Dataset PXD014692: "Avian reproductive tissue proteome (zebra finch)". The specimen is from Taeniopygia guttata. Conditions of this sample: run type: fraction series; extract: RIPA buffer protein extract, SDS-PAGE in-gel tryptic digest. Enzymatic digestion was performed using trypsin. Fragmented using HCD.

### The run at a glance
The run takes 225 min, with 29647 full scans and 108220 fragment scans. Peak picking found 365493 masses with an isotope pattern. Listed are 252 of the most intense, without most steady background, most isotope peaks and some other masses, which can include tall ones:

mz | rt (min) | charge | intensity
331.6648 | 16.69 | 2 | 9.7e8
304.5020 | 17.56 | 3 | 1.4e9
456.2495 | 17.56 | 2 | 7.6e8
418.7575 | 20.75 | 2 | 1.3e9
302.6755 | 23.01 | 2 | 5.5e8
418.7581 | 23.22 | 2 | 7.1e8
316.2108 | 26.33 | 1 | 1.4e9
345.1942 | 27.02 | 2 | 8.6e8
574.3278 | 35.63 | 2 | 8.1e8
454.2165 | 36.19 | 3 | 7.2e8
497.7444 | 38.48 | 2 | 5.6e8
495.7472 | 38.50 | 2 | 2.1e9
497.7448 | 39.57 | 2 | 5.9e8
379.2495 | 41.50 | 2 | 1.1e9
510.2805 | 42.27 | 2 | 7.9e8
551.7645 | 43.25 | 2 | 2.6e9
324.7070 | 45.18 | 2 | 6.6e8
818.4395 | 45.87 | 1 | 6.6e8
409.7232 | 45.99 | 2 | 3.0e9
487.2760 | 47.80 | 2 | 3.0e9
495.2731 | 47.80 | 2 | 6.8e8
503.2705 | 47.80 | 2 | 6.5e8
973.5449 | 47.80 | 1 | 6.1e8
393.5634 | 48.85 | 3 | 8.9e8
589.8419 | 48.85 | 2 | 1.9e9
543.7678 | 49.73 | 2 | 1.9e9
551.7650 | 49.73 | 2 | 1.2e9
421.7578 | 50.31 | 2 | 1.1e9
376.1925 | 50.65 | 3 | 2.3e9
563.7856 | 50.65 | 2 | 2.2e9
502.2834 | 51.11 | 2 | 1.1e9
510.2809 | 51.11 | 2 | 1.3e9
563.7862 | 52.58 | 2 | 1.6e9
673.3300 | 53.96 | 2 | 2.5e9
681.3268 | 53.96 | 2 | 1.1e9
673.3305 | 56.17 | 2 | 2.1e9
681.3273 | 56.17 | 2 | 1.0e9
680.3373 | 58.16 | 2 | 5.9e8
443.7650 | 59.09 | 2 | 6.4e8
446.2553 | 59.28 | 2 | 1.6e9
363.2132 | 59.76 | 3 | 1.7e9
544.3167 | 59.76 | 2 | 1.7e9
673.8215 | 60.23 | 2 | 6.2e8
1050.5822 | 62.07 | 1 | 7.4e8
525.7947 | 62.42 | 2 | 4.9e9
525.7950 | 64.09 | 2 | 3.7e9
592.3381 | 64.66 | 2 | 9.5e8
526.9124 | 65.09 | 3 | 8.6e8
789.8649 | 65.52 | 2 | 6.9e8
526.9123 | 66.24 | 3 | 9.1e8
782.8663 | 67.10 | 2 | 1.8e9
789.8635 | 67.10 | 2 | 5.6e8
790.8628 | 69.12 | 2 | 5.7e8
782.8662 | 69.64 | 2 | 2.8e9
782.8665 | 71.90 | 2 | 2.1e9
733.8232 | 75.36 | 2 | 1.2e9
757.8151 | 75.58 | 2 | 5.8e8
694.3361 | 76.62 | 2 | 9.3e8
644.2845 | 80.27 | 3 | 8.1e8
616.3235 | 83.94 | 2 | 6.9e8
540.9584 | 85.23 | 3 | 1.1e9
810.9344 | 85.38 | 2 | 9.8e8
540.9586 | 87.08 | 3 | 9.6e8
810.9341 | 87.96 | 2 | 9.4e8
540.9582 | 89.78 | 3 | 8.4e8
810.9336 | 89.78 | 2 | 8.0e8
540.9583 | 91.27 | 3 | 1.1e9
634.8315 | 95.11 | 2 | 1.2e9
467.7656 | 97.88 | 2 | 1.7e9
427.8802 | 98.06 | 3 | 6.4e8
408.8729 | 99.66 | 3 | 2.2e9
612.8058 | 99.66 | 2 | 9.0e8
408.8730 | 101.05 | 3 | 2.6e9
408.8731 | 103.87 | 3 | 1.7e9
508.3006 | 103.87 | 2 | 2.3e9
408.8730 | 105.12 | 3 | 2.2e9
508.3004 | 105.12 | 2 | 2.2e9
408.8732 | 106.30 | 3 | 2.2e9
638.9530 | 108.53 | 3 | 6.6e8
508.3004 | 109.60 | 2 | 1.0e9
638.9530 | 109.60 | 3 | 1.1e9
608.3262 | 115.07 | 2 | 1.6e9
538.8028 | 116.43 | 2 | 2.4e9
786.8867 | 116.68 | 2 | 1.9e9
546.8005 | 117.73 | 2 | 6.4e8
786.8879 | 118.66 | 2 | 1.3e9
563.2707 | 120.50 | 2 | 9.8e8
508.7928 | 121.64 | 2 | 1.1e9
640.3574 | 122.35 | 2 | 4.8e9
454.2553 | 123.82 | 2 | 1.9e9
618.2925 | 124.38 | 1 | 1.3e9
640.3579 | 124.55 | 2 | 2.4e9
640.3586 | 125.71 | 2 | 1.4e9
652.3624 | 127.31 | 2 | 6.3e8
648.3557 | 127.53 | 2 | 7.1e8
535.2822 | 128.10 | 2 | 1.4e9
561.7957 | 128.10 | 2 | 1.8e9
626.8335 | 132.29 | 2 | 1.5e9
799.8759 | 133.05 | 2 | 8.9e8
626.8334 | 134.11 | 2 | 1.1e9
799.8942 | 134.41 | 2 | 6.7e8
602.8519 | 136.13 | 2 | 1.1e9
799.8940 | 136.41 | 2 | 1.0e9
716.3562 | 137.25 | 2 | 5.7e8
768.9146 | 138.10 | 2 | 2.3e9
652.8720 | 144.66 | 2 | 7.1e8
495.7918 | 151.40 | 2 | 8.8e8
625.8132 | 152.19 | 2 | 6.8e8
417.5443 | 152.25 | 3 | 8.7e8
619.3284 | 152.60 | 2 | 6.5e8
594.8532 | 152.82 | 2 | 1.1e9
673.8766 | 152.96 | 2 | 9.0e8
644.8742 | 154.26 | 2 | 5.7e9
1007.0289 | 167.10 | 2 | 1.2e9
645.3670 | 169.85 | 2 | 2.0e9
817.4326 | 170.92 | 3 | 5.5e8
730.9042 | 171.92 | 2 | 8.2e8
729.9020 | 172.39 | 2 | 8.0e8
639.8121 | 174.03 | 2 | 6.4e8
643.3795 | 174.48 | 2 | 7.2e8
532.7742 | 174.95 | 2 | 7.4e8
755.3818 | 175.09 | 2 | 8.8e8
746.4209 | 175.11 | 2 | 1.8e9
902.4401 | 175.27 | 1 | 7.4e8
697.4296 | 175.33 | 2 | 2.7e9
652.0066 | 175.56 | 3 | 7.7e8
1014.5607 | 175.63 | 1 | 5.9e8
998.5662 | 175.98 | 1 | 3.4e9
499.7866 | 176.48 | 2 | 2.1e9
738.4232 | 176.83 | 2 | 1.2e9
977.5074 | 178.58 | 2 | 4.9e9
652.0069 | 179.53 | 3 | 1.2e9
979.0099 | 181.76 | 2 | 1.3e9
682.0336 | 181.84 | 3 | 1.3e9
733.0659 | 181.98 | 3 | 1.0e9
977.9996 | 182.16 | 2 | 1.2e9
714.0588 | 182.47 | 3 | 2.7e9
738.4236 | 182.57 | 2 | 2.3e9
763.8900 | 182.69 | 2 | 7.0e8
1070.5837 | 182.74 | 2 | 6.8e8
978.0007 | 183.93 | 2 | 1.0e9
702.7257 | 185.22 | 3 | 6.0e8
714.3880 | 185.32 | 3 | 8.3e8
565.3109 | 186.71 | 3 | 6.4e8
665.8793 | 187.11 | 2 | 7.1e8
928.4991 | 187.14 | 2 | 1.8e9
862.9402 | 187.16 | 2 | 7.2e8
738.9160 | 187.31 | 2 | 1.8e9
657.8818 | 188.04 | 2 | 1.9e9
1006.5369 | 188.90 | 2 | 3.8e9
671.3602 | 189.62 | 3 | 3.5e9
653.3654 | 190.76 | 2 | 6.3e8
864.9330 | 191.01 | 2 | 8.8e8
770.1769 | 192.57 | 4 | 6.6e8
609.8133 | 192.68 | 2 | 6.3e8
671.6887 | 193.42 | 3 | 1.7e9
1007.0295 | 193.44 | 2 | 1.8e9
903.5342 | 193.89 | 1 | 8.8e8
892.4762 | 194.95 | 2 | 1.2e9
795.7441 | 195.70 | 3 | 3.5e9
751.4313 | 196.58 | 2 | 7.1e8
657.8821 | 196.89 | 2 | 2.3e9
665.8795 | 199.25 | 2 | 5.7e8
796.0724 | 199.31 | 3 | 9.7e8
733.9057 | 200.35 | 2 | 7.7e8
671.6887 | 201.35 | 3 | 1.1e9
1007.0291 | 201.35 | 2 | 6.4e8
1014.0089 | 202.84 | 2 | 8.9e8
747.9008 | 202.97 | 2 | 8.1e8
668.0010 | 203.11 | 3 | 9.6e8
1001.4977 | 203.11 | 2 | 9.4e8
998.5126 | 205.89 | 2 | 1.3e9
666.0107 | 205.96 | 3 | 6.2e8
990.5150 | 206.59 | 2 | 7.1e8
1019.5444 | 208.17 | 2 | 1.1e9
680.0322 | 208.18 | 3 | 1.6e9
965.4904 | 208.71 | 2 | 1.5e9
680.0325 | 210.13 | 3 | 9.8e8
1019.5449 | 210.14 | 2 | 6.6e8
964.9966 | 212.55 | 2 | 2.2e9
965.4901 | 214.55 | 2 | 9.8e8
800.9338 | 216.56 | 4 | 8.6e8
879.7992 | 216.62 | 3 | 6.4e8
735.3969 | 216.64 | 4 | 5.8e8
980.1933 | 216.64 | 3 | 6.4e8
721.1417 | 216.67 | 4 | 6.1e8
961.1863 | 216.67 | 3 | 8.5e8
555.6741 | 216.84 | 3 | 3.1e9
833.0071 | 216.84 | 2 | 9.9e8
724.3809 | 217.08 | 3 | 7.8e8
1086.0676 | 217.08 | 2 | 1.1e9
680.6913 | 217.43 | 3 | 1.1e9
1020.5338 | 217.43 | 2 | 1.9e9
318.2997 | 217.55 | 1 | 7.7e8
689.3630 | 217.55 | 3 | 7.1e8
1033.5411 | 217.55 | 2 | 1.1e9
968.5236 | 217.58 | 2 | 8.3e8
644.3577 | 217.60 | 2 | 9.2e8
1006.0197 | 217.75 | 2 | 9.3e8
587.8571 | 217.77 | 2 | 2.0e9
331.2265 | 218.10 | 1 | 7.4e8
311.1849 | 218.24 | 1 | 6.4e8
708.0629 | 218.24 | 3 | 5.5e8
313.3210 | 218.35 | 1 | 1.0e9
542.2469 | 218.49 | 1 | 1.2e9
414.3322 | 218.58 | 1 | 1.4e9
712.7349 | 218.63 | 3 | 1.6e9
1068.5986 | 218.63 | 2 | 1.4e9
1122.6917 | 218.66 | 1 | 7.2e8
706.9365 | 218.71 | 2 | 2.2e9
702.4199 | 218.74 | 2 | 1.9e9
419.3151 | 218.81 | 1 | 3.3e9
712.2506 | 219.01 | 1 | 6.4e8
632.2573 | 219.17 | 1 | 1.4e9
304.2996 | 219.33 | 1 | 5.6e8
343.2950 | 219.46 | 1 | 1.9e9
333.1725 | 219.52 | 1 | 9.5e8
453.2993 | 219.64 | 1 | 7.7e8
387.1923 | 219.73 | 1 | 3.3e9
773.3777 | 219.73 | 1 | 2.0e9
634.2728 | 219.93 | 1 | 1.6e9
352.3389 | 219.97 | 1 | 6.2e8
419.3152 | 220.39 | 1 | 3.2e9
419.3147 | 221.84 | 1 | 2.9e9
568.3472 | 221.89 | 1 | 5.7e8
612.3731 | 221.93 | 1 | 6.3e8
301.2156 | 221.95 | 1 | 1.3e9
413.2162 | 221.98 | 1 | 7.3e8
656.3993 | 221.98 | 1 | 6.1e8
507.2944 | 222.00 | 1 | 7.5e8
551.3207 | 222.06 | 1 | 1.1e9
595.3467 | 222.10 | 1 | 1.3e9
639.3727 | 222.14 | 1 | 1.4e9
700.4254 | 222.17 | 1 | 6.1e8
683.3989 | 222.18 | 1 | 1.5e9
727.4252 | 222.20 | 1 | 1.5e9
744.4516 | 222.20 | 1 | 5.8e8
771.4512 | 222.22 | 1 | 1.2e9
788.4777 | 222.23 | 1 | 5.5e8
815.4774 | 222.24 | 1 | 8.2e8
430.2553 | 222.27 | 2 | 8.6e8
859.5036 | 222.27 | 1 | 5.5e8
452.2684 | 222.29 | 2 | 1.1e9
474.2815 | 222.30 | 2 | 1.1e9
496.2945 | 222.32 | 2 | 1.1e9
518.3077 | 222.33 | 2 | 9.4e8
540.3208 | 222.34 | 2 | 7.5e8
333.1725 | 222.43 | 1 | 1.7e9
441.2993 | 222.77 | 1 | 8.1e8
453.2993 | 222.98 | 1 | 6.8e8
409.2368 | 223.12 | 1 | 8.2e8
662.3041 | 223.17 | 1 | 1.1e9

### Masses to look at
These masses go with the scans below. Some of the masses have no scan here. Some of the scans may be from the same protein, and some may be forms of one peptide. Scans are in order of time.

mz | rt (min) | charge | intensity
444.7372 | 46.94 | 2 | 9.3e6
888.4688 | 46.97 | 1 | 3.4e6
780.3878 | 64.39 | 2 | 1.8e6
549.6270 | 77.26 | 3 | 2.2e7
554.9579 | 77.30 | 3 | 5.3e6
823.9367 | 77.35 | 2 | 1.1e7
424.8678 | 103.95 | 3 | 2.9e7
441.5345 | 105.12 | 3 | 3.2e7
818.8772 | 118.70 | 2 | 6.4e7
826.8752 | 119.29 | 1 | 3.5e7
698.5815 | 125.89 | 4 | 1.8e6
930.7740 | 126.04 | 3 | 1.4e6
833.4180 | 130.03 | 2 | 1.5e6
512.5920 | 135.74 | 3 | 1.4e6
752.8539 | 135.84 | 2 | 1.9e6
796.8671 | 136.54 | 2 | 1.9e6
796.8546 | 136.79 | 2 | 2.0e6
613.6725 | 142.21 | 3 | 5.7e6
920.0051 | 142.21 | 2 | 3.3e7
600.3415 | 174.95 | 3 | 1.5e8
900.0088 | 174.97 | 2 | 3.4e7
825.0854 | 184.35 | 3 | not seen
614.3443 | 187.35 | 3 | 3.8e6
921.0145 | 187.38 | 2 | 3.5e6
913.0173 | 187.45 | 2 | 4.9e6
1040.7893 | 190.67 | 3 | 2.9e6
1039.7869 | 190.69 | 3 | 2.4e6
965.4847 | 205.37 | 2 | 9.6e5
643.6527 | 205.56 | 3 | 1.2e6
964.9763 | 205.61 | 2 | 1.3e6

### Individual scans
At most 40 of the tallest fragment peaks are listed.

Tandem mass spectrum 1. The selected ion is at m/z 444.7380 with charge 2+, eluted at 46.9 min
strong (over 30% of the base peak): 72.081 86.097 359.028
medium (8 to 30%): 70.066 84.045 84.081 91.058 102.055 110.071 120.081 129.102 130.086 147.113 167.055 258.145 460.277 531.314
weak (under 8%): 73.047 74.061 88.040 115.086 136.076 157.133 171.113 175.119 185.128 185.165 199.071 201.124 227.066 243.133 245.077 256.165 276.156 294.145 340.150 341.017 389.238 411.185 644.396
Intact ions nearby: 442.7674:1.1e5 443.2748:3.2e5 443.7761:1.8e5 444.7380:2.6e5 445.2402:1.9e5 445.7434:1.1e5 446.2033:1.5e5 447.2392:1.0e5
Identified fragments: 147.113 is y1 +K, 276.156 is y2 +E, 389.238 is y3 +L, 460.277 is y4 +A, 531.314 is y5 +A, 644.396 is y6 +L, 245.077 is b2 +ED, 129.102 is y1-H2O, 130.086 is y1-NH3, 258.145 is y2-H2O, 227.066 is b2-H2O, 340.150 is b3-H2O, 411.185 is b4-H2O, 102.055 is a1, 157.133 is internal-LA-CO, 185.128 is internal-LA, 243.133 is internal-LE, 256.165 is internal-LAA, 84.045 is imm. E-H2O, 84.081 is imm. K-NH3, 86.097 is imm. L/I, 88.040 is imm. D
Sequence: EDLAALEK (prob. 99%)

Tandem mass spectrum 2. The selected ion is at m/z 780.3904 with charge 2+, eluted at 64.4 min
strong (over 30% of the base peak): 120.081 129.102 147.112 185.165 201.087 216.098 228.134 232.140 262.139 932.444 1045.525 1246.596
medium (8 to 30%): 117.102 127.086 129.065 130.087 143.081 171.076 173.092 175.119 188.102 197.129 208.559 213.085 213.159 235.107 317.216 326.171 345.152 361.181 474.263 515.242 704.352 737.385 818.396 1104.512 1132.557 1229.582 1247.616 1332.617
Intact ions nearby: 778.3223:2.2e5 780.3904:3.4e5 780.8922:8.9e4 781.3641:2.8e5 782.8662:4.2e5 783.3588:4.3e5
Identified fragments: 175.119 is y1 +R, 232.140 is y2 +G, 361.181 is y3 +E, 474.263 is y4 +I, 704.352 is y6 +TE, 818.396 is y7 +N, 932.444 is y8 +N, 1045.525 is y9 +L, 1132.557 is y10 +S, 1246.596 is y11 +N, 201.087 is b2 +EA, 515.242 is b5 +LNS, 1229.582 is y11-NH3, 173.092 is a2
Sequence: EALNSLNNTEIEGR (prob. 99%)

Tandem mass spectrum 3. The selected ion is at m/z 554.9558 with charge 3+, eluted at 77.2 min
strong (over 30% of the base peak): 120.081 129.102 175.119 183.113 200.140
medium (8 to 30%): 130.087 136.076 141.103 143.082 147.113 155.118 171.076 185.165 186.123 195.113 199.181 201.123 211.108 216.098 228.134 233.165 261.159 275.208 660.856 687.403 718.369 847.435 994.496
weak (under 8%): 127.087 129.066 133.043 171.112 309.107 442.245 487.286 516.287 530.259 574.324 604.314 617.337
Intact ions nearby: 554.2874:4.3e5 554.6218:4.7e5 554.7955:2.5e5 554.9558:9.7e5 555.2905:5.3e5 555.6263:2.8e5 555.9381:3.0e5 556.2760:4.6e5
Identified fragments: 175.119 is y1 +R, 516.287 is y4 +NLN, 617.337 is y5 +T, 994.496 is y8 +P[Oxidation]TY, 604.314 is y10++ +GR, 660.856 is y11++ +I, 718.369 is y12++ +D, 228.134 is b2 +NL, 211.108 is b2-NH3, 200.140 is a2, 136.076 is imm. Y
Sequence: NLDIGRP[Oxidation]TYTNLNR (prob. 70%)

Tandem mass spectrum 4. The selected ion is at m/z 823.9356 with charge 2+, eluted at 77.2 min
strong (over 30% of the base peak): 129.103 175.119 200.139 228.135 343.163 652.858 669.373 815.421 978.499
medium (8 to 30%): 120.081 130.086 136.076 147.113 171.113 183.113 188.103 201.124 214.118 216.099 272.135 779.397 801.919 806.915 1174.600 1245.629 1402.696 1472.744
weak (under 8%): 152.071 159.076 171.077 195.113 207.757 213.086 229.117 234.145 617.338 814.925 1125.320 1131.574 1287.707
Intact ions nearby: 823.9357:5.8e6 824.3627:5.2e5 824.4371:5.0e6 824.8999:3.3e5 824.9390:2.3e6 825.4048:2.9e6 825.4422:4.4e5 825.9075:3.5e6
Identified fragments: 175.119 is y1 +R, 617.338 is y5, 978.499 is y8 +PTY, 652.858 is y11++ +IGR, 228.135 is b2 +NL, 343.163 is b3 +D, 669.373 is b6 +IGR, 1131.574 is b10, 1245.629 is b11 +N, 1472.744 is b13 +LN, 272.135 is y2-NH3, 1174.600 is y10-NH3, 1402.696 is y12-NH3, 200.139 is a2, 814.925 is prec-H2O++, 815.421 is prec-NH3++, 171.113 is internal-IG, 188.103 is internal-TN-CO, 201.124 is internal-LD-CO, 216.099 is internal-TN, 229.117 is internal-LD, 136.076 is imm. Y
Sequence: NLDIGRPTYTNLNR (prob. 99%)

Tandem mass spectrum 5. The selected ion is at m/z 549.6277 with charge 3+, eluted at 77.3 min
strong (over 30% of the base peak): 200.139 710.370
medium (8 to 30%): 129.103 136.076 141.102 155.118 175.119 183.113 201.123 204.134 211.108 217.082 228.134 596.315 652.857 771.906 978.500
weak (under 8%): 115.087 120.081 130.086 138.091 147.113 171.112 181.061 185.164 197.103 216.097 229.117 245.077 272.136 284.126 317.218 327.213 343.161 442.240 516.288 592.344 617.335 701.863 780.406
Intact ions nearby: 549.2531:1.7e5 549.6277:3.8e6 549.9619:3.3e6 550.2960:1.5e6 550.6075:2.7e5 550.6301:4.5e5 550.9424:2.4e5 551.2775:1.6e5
The same neutral mass as scan 4, in a different charge state and at about the same time. The peaks in common include scan 4's b2, b3, y1, y5, y8 and y11++.
Identified fragments: 175.119 is y1 +R, 516.288 is y4 +NLN, 617.335 is y5 +T, 780.406 is y6 +Y, 978.500 is y8 +PT, 596.315 is y10++ +GR, 652.857 is y11++ +I, 710.370 is y12++ +D, 228.134 is b2 +NL, 343.161 is b3 +D, 272.136 is y2-NH3, 701.863 is y12-NH3++, 211.108 is b2-NH3, 200.139 is a2, 171.112 is internal-IG, 201.123 is internal-LD-CO, 216.097 is internal-TN, 229.117 is internal-LD, 327.213 is internal-IGR, 442.240 is internal-DIGR, 136.076 is imm. Y
Sequence: NLDIGRPTYTNLNR (prob. 99%)

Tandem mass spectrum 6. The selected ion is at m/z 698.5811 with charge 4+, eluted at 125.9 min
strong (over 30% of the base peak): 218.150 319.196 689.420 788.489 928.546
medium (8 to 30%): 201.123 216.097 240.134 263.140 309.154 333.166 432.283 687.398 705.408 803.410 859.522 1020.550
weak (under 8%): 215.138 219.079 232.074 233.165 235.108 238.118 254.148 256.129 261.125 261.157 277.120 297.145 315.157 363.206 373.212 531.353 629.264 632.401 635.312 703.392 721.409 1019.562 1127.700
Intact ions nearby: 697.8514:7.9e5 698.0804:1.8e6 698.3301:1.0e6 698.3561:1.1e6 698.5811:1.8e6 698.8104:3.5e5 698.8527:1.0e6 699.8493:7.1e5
Identified fragments: no ion series assigned
Sequence: unassigned

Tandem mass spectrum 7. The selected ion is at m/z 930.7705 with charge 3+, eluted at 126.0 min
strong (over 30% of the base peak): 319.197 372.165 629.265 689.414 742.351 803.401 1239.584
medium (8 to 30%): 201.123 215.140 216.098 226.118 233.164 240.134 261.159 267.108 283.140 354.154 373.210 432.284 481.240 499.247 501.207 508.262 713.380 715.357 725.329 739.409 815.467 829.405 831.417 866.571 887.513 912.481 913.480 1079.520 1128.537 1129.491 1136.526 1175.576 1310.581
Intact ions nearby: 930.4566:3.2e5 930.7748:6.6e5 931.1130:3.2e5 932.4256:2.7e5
Identified fragments: 803.401 is y7, 1079.520 is y9 +FE, 1310.581 is y11 +AC[Carbamidomethyl], 372.165 is b3 +AYH, 501.207 is b4 +E, 629.265 is b5 +Q, 742.351 is b6 +L, 1128.537 is b10, 739.409 is y7-CH4SO, 1136.526 is y20-NH3++, 354.154 is b3-H2O, 725.329 is b6-NH3, 201.123 is internal-LS, 215.140 is internal-IT, 267.108 is internal-HE, 283.140 is internal-PAN, 481.240 is internal-EITH
Sequence: AYHEQLSVAEITHAC[Carbamidomethyl]FEPANQM[Oxidation]VK selected as M+1 (prob. 85%)

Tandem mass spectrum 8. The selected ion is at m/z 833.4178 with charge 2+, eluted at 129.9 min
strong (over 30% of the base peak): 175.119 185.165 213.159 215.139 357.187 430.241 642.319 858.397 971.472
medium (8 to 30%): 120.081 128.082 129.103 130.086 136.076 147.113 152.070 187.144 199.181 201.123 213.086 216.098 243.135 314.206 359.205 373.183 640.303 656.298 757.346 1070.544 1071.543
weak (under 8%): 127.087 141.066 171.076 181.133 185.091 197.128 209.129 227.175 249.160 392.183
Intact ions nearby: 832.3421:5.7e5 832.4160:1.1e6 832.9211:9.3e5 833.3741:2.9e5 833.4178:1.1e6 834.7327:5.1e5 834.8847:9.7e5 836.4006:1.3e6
Identified fragments: no ion series assigned
Sequence: unknown

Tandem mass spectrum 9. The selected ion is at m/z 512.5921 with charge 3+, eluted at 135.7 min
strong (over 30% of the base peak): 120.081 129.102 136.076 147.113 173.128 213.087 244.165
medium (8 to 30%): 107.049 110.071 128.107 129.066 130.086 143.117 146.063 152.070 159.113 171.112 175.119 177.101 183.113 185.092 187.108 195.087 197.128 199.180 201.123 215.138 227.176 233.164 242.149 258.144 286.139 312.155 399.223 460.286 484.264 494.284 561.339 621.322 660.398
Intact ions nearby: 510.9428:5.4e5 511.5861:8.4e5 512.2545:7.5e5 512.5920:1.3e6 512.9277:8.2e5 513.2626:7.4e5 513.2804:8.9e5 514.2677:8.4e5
Identified fragments: no ion series assigned
Sequence: no peptide assigned

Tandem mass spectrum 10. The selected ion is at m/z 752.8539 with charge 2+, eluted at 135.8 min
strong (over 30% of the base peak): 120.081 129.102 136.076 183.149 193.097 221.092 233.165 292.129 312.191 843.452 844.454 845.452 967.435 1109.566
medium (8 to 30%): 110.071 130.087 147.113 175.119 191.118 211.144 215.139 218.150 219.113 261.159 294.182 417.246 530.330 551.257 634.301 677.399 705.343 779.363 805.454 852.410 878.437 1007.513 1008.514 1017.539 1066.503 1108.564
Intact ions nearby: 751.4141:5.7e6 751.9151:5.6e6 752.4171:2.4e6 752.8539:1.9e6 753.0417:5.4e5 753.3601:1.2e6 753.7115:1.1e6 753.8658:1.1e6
Identified fragments: 147.113 is y1 +K, 218.150 is y2 +A, 634.301 is y6, 705.343 is y7 +A, 852.410 is y8 +F, 967.435 is y9 +D, 1066.503 is y10 +V, 221.092 is b2 +GY, 292.129 is b3 +A, 129.102 is y1-H2O, 130.087 is y1-NH3, 193.097 is a2, 120.081 is imm. F, 136.076 is imm. Y
Sequence: GYAFVDFATAEDAK (prob. 99%)

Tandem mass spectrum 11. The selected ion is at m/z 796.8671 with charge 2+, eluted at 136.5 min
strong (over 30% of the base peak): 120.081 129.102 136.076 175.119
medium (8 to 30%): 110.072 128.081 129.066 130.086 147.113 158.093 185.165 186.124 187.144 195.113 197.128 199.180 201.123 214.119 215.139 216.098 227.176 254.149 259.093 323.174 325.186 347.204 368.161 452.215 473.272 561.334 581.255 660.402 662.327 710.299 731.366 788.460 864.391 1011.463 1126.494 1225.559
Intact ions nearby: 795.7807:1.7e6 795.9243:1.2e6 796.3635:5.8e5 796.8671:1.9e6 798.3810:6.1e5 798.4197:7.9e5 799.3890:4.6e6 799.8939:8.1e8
Identified fragments: 147.113 is y1 +K, 864.391 is y8, 1011.463 is y9 +F, 1126.494 is y10 +D, 1225.559 is y11 +V, 368.161 is b3 +FGY, 129.102 is y1-H2O, 130.086 is y1-NH3, 120.081 is imm. F, 136.076 is imm. Y
Sequence: FGYVDFSSAEDLDK (prob. 90%)

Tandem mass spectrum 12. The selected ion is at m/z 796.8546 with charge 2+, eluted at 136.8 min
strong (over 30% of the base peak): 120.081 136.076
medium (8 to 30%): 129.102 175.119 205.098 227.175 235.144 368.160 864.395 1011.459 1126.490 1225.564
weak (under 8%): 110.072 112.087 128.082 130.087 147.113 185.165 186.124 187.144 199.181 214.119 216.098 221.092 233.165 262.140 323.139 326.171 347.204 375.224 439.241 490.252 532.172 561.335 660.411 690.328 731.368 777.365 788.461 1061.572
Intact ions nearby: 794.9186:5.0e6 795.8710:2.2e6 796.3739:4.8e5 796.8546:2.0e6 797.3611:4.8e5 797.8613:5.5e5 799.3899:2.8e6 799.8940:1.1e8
Same precursor as scan 11 and at about the same time. Shared peaks include scan 11's b3, y1, y8, y9, y10 and y11.
Identified fragments: 147.113 is y1 +K, 262.140 is y2 +D, 375.224 is y3 +L, 490.252 is y4 +D, 690.328 is y6 +AE, 777.365 is y7 +S, 864.395 is y8 +S, 1011.459 is y9 +F, 1126.490 is y10 +D, 1225.564 is y11 +V, 205.098 is b2 +FG, 368.160 is b3 +Y, 129.102 is y1-H2O, 130.087 is y1-NH3, 221.092 is internal-GY, 120.081 is imm. F, 136.076 is imm. Y
Sequence: FGYVDFSSAEDLDK (prob. 90%)

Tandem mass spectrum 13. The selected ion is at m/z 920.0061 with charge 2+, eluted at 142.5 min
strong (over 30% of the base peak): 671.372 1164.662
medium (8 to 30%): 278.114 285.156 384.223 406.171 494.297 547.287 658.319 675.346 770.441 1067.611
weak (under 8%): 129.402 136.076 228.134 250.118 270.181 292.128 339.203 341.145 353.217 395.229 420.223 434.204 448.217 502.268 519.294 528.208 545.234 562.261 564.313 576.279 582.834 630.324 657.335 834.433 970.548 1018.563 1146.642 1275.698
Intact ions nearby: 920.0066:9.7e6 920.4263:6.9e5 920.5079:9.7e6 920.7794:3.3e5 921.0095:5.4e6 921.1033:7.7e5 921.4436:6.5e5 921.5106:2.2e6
Identified fragments: 671.372 is y7, 770.441 is y8 +V, 970.548 is y10 +TV, 1067.611 is y11 +P, 1164.662 is y12 +P, 582.834 is y12++, 270.181 is b3 +VGI, 384.223 is b4 +N, 547.287 is b5 +Y, 675.346 is b6 +Q, 1146.642 is y12-H2O, 1275.698 is y13-NH3, 657.335 is b6-H2O, 658.319 is b6-NH3, 519.294 is a5, 228.134 is internal-IN, 250.118 is internal-NY-CO, 278.114 is internal-NY, 285.156 is internal-GIN, 292.128 is internal-YQ, 341.145 is internal-PGAD, 353.217 is internal-VVPG, 395.229 is internal-PPTV, 406.171 is internal-NYQ, 448.217 is internal-GINY, 494.297 is internal-PPTVV, 136.076 is imm. Y
Sequence: VGINYQPPTVVPGADLAK (prob. 90%)

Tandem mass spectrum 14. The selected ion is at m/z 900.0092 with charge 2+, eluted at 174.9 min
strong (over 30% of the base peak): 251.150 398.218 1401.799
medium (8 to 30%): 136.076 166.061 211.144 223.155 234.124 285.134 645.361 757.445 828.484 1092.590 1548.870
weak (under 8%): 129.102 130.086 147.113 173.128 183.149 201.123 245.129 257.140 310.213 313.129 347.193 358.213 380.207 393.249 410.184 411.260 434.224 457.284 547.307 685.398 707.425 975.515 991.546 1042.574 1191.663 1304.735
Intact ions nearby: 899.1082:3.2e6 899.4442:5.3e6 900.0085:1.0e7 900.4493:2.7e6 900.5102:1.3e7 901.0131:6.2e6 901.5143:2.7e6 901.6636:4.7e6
Identified fragments: 147.113 is y1 +K, 347.193 is y3 +AE, 434.224 is y4 +S, 547.307 is y5 +I, 757.445 is y7 +PI, 828.484 is y8 +A, 991.546 is y9 +Y, 1092.590 is y10 +T, 1191.663 is y11 +V, 1304.735 is y12 +L, 1401.799 is y13 +P, 1548.870 is y14 +F, 251.150 is b2 +IH, 398.218 is b3 +F, 707.425 is b6 +PLV, 1042.574 is b9 +TYA, 129.102 is y1-H2O, 130.086 is y1-NH3, 380.207 is b3-H2O, 223.155 is a2, 173.128 is internal-VT-CO, 183.149 is internal-PL-CO, 201.123 is internal-VT, 211.144 is internal-PL, 245.129 is internal-FP, 257.140 is internal-HF-CO, 285.134 is internal-HF, 310.213 is internal-PLV, 358.213 is internal-FPL, 411.260 is internal-PLVT, 457.284 is internal-FPLV, 645.361 is internal-PLVTYA, 136.076 is imm. Y
Sequence: IHFPLVTYAPIISAEK (prob. 99%)

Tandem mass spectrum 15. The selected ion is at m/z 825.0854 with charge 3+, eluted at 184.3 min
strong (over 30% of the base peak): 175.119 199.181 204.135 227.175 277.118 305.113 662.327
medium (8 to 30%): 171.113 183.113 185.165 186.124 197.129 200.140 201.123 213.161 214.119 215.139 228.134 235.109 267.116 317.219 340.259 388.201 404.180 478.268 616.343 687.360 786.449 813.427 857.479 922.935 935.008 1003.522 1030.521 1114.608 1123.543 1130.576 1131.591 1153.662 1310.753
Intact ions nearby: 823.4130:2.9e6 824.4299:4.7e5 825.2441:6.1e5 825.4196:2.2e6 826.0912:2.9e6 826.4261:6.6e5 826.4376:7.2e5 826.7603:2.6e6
Identified fragments: no ion series assigned
Sequence: unidentified

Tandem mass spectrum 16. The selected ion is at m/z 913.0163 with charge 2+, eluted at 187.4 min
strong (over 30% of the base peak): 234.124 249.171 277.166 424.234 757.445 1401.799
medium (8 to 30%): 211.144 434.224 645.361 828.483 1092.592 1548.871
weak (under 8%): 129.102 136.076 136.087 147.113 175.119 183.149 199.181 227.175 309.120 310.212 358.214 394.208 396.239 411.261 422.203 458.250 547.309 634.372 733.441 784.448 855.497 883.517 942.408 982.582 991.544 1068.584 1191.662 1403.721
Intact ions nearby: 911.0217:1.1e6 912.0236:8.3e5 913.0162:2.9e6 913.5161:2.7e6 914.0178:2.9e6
Compared with scan 14, this peptide measures about 26.01 Da heavier. Shared peaks include scan 14's y5, y7, y8, y9, y10, y11, y13 and y14. Moved by the same mass: that scan's b2 to 277.166, b3 to 424.234, b6 to 733.441, b9 to 1068.584.
Identified fragments: 147.113 is y1 +K, 434.224 is y4 +SAE, 547.309 is y5 +I, 757.445 is y7 +PI, 828.483 is y8 +A, 991.544 is y9 +Y, 1092.592 is y10 +T, 1191.662 is y11 +V, 1401.799 is y13 +PL, 1548.871 is y14 +F, 277.166 is b2 +[Delta:H(2)C(2)]-IH, 424.234 is b3 +F, 634.372 is b5 +PL, 733.441 is b6 +V, 1068.584 is b9 +TYA, 129.102 is y1-H2O, 249.171 is a2, 396.239 is a3, 183.149 is internal-PL-CO, 199.181 is internal-II-CO, 211.144 is internal-PL, 227.175 is internal-II, 310.212 is internal-PLV, 358.214 is internal-FPL, 411.261 is internal-PLVT, 645.361 is internal-PLVTYA, 136.076 is imm. Y
Sequence: [Delta:H(2)C(2)]-IHFPLVTYAPIISAEK (prob. 85%)

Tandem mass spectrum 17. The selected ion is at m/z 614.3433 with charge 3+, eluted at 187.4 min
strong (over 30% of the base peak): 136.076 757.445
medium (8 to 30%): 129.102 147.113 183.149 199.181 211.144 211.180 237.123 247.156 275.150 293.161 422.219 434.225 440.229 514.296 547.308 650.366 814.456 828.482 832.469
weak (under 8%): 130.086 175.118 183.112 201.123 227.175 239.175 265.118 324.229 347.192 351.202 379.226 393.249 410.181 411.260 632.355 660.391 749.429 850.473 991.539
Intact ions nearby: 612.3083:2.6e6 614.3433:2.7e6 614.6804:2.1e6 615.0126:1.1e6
Compared with scan 14, this peptide measures about 42.00 Da heavier. Recurring here: scan 14's y1, y3, y4, y5, y7, y8 and y9. Shifted by that mass: that scan's b2 to 293.161, b3 to 440.229, b6 to 749.429.
Identified fragments: 147.113 is y1 +K, 347.192 is y3 +AE, 434.225 is y4 +S, 547.308 is y5 +I, 660.391 is y6 +I, 757.445 is y7 +P, 379.226 is y7++, 828.482 is y8 +A, 991.539 is y9 +Y, 293.161 is b2 +[Acetyl]-IH, 440.229 is b3 +F, 650.366 is b5 +PL, 749.429 is b6 +V, 850.473 is b7 +T, 129.102 is y1-H2O, 130.086 is y1-NH3, 275.150 is b2-H2O, 422.219 is b3-H2O, 632.355 is b5-H2O, 832.469 is b7-H2O, 183.112 is internal-VT-H2O, 183.149 is internal-PL-CO, 199.181 is internal-II-CO, 201.123 is internal-VT, 211.144 is internal-PL, 227.175 is internal-II, 237.123 is internal-TY-CO, 265.118 is internal-TY, 324.229 is internal-PII, 411.260 is internal-PLVT, 136.076 is imm. Y
Sequence: [Acetyl]-IHFPLVTYAPIISAEK (prob. 85%)

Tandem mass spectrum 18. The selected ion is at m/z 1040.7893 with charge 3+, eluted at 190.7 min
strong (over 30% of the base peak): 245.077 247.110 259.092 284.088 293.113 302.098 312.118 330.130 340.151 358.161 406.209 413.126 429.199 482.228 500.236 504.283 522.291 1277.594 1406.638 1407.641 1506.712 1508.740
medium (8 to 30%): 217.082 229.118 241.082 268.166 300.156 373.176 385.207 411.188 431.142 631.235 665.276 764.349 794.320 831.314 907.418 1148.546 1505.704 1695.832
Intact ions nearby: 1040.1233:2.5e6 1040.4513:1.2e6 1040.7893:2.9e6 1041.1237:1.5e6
Identified fragments: 245.077 is b2 +ED, 358.161 is b3 +L, 429.199 is b4 +A, 500.236 is b5 +A, 1148.546 is b10, 1277.594 is b11 +E, 1406.638 is b12 +E, 1505.704 is b13 +V, 293.113 is y2-H2O, 340.151 is b3-H2O, 411.188 is b4-H2O, 482.228 is b5-H2O, 217.082 is a2, 229.118 is internal-DL, 241.082 is internal-EE-H2O, 259.092 is internal-EE, 284.088 is internal-EGD-H2O, 300.156 is internal-DLA, 302.098 is internal-EGD, 312.118 is internal-EAE-H2O, 330.130 is internal-EAE, 385.207 is internal-AALE, 431.142 is internal-EEGD, 1407.641 is b12 13C, 1506.712 is b13 13C
Sequence: EDLAALEKDYEEVGLDSVEAEAEEGDEY selected as M+3 (prob. 90%)

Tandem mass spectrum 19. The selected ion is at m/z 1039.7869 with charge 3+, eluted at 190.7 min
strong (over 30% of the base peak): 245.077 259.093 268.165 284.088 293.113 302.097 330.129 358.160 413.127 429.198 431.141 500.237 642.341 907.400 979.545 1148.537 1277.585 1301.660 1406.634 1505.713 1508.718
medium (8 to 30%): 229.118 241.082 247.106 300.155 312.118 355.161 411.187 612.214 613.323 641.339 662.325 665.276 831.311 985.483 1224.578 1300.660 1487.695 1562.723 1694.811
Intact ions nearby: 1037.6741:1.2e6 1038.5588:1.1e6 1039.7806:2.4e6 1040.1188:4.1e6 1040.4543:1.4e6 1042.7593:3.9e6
Identified fragments: 612.214 is y5, 245.077 is b2 +ED, 358.160 is b3 +L, 429.198 is b4 +A, 500.237 is b5 +A, 613.323 is b6 +L, 985.483 is b9 +EKD, 1148.537 is b10 +Y, 1277.585 is b11 +E, 1406.634 is b12 +E, 1505.713 is b13 +V, 1562.723 is b14 +G, 293.113 is y2-H2O, 411.187 is b4-H2O, 1487.695 is b13-H2O, 229.118 is internal-DL, 241.082 is internal-EE-H2O, 259.093 is internal-EE, 284.088 is internal-EGD-H2O, 300.155 is internal-DLA, 302.097 is internal-EGD, 312.118 is internal-EAE-H2O, 330.129 is internal-EAE, 431.141 is internal-EEGD
Sequence: EDLAALEKDYEEVGLDSVEAEAEEGDEY (prob. 90%)

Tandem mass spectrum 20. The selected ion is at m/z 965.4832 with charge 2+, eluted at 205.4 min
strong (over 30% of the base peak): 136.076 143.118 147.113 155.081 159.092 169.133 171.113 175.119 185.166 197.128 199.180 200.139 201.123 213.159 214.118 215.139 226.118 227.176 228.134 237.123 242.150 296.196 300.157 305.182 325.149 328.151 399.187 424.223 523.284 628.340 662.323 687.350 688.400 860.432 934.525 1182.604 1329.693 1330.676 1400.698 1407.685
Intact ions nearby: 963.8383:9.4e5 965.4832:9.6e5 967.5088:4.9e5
Identified fragments: 147.113 is y1 +K, 305.182 is y3 +SA, 688.400 is y7, 934.525 is y9 +FV, 1182.604 is y11 +TM[Oxidation], 1329.693 is y12 +F, 1400.698 is y13 +A, 200.139 is y2-H2O, 201.123 is y2-NH3, 226.118 is internal-GPA
Sequence: TDGPASAFTM[Oxidation]FVGNLVSAK selected as M+1 (prob. 85%)

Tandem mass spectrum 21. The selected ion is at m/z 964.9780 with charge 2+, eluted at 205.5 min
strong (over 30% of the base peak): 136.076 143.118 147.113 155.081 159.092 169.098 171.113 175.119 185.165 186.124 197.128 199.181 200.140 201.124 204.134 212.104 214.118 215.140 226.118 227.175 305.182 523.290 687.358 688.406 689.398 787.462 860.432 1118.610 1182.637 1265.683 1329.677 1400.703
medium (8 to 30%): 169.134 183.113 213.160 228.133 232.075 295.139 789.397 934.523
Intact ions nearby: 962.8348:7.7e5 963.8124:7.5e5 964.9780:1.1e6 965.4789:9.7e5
Identified fragments: 147.113 is y1 +K, 305.182 is y3 +SA, 688.406 is y7, 787.462 is y8 +V, 934.523 is y9 +F, 1182.637 is y11 +TM[Oxidation], 1329.677 is y12 +F, 1400.703 is y13 +A, 200.140 is y2-H2O, 201.124 is y2-NH3, 1118.610 is y11-CH4SO, 1265.683 is y12-CH4SO, 226.118 is internal-GPA
Sequence: TDGPASAFTM[Oxidation]FVGNLVSAK (prob. 90%)

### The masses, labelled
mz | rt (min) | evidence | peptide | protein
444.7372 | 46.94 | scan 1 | EDLAALEK | Tubulin alpha chain (A0A674GS85)
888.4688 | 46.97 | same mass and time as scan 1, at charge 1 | EDLAALEK | Tubulin alpha chain (A0A674GS85)
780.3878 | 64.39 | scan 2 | EALNSLNNTEIEGR | NCL
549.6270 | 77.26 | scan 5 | NLDIGRPTYTNLNR | Tubulin alpha chain (A0A674GS85)
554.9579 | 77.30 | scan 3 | NLDIGRP[Oxidation]TYTNLNR (uncertain) | Tubulin alpha chain (A0A674GS85), if the peptide is right
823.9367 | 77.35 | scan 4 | NLDIGRPTYTNLNR | Tubulin alpha chain (A0A674GS85)
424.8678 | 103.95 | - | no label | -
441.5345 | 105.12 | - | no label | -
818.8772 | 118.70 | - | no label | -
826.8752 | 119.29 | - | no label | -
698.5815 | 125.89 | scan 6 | no label | -
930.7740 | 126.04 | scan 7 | AYHEQLSVAEITHAC[Carbamidomethyl]FEPANQM[Oxidation]VK selected as M+1 | Tubulin alpha chain (A0A674GS85)
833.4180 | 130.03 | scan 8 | no label | -
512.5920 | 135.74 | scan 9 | no label | -
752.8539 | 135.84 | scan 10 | GYAFVDFATAEDAK | NCL
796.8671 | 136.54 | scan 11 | FGYVDFSSAEDLDK | NCL
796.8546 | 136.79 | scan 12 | FGYVDFSSAEDLDK | NCL
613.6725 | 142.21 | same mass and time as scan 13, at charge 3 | VGINYQPPTVVPGADLAK | Tubulin alpha chain (A0A674GS85)
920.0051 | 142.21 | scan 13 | VGINYQPPTVVPGADLAK | Tubulin alpha chain (A0A674GS85)
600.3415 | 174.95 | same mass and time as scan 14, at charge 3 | IHFPLVTYAPIISAEK | Tubulin alpha chain (A0A674GS85)
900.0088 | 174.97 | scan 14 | IHFPLVTYAPIISAEK | Tubulin alpha chain (A0A674GS85)
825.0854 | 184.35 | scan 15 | no label | -
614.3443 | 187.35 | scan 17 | [Acetyl]-IHFPLVTYAPIISAEK | Tubulin alpha chain (A0A674GS85)
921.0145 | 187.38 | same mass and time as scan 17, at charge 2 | [Acetyl]-IHFPLVTYAPIISAEK | Tubulin alpha chain (A0A674GS85)
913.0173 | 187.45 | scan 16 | [Delta:H(2)C(2)]-IHFPLVTYAPIISAEK | Tubulin alpha chain (A0A674GS85)
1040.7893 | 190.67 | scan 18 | EDLAALEKDYEEVGLDSVEAEAEEGDEY selected as M+3 | Tubulin alpha chain (A0A674GS85)
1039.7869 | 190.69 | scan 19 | EDLAALEKDYEEVGLDSVEAEAEEGDEY | Tubulin alpha chain (A0A674GS85)
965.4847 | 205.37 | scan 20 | TDGPASAFTM[Oxidation]FVGNLVSAK selected as M+1 | NCL
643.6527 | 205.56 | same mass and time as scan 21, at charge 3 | TDGPASAFTM[Oxidation]FVGNLVSAK | NCL
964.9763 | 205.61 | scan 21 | TDGPASAFTM[Oxidation]FVGNLVSAK | NCL

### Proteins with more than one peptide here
- Scans 1, 4, 5, 7, 13, 14, 16, 17, 18 and 19: 6 peptides of Tubulin alpha chain (LOC100229371, A0A674GS85). These scans cover residues 216-229, 265-304, 353-370 and 423-450 of its 450 residues. Scan 3 may belong here too.
- Scans 2, 10, 11, 12, 20 and 21: 4 peptides of Nucleolin (NCL, H0ZHN1). These scans cover residues 272-290, 321-334 and 493-520 of its 690 residues.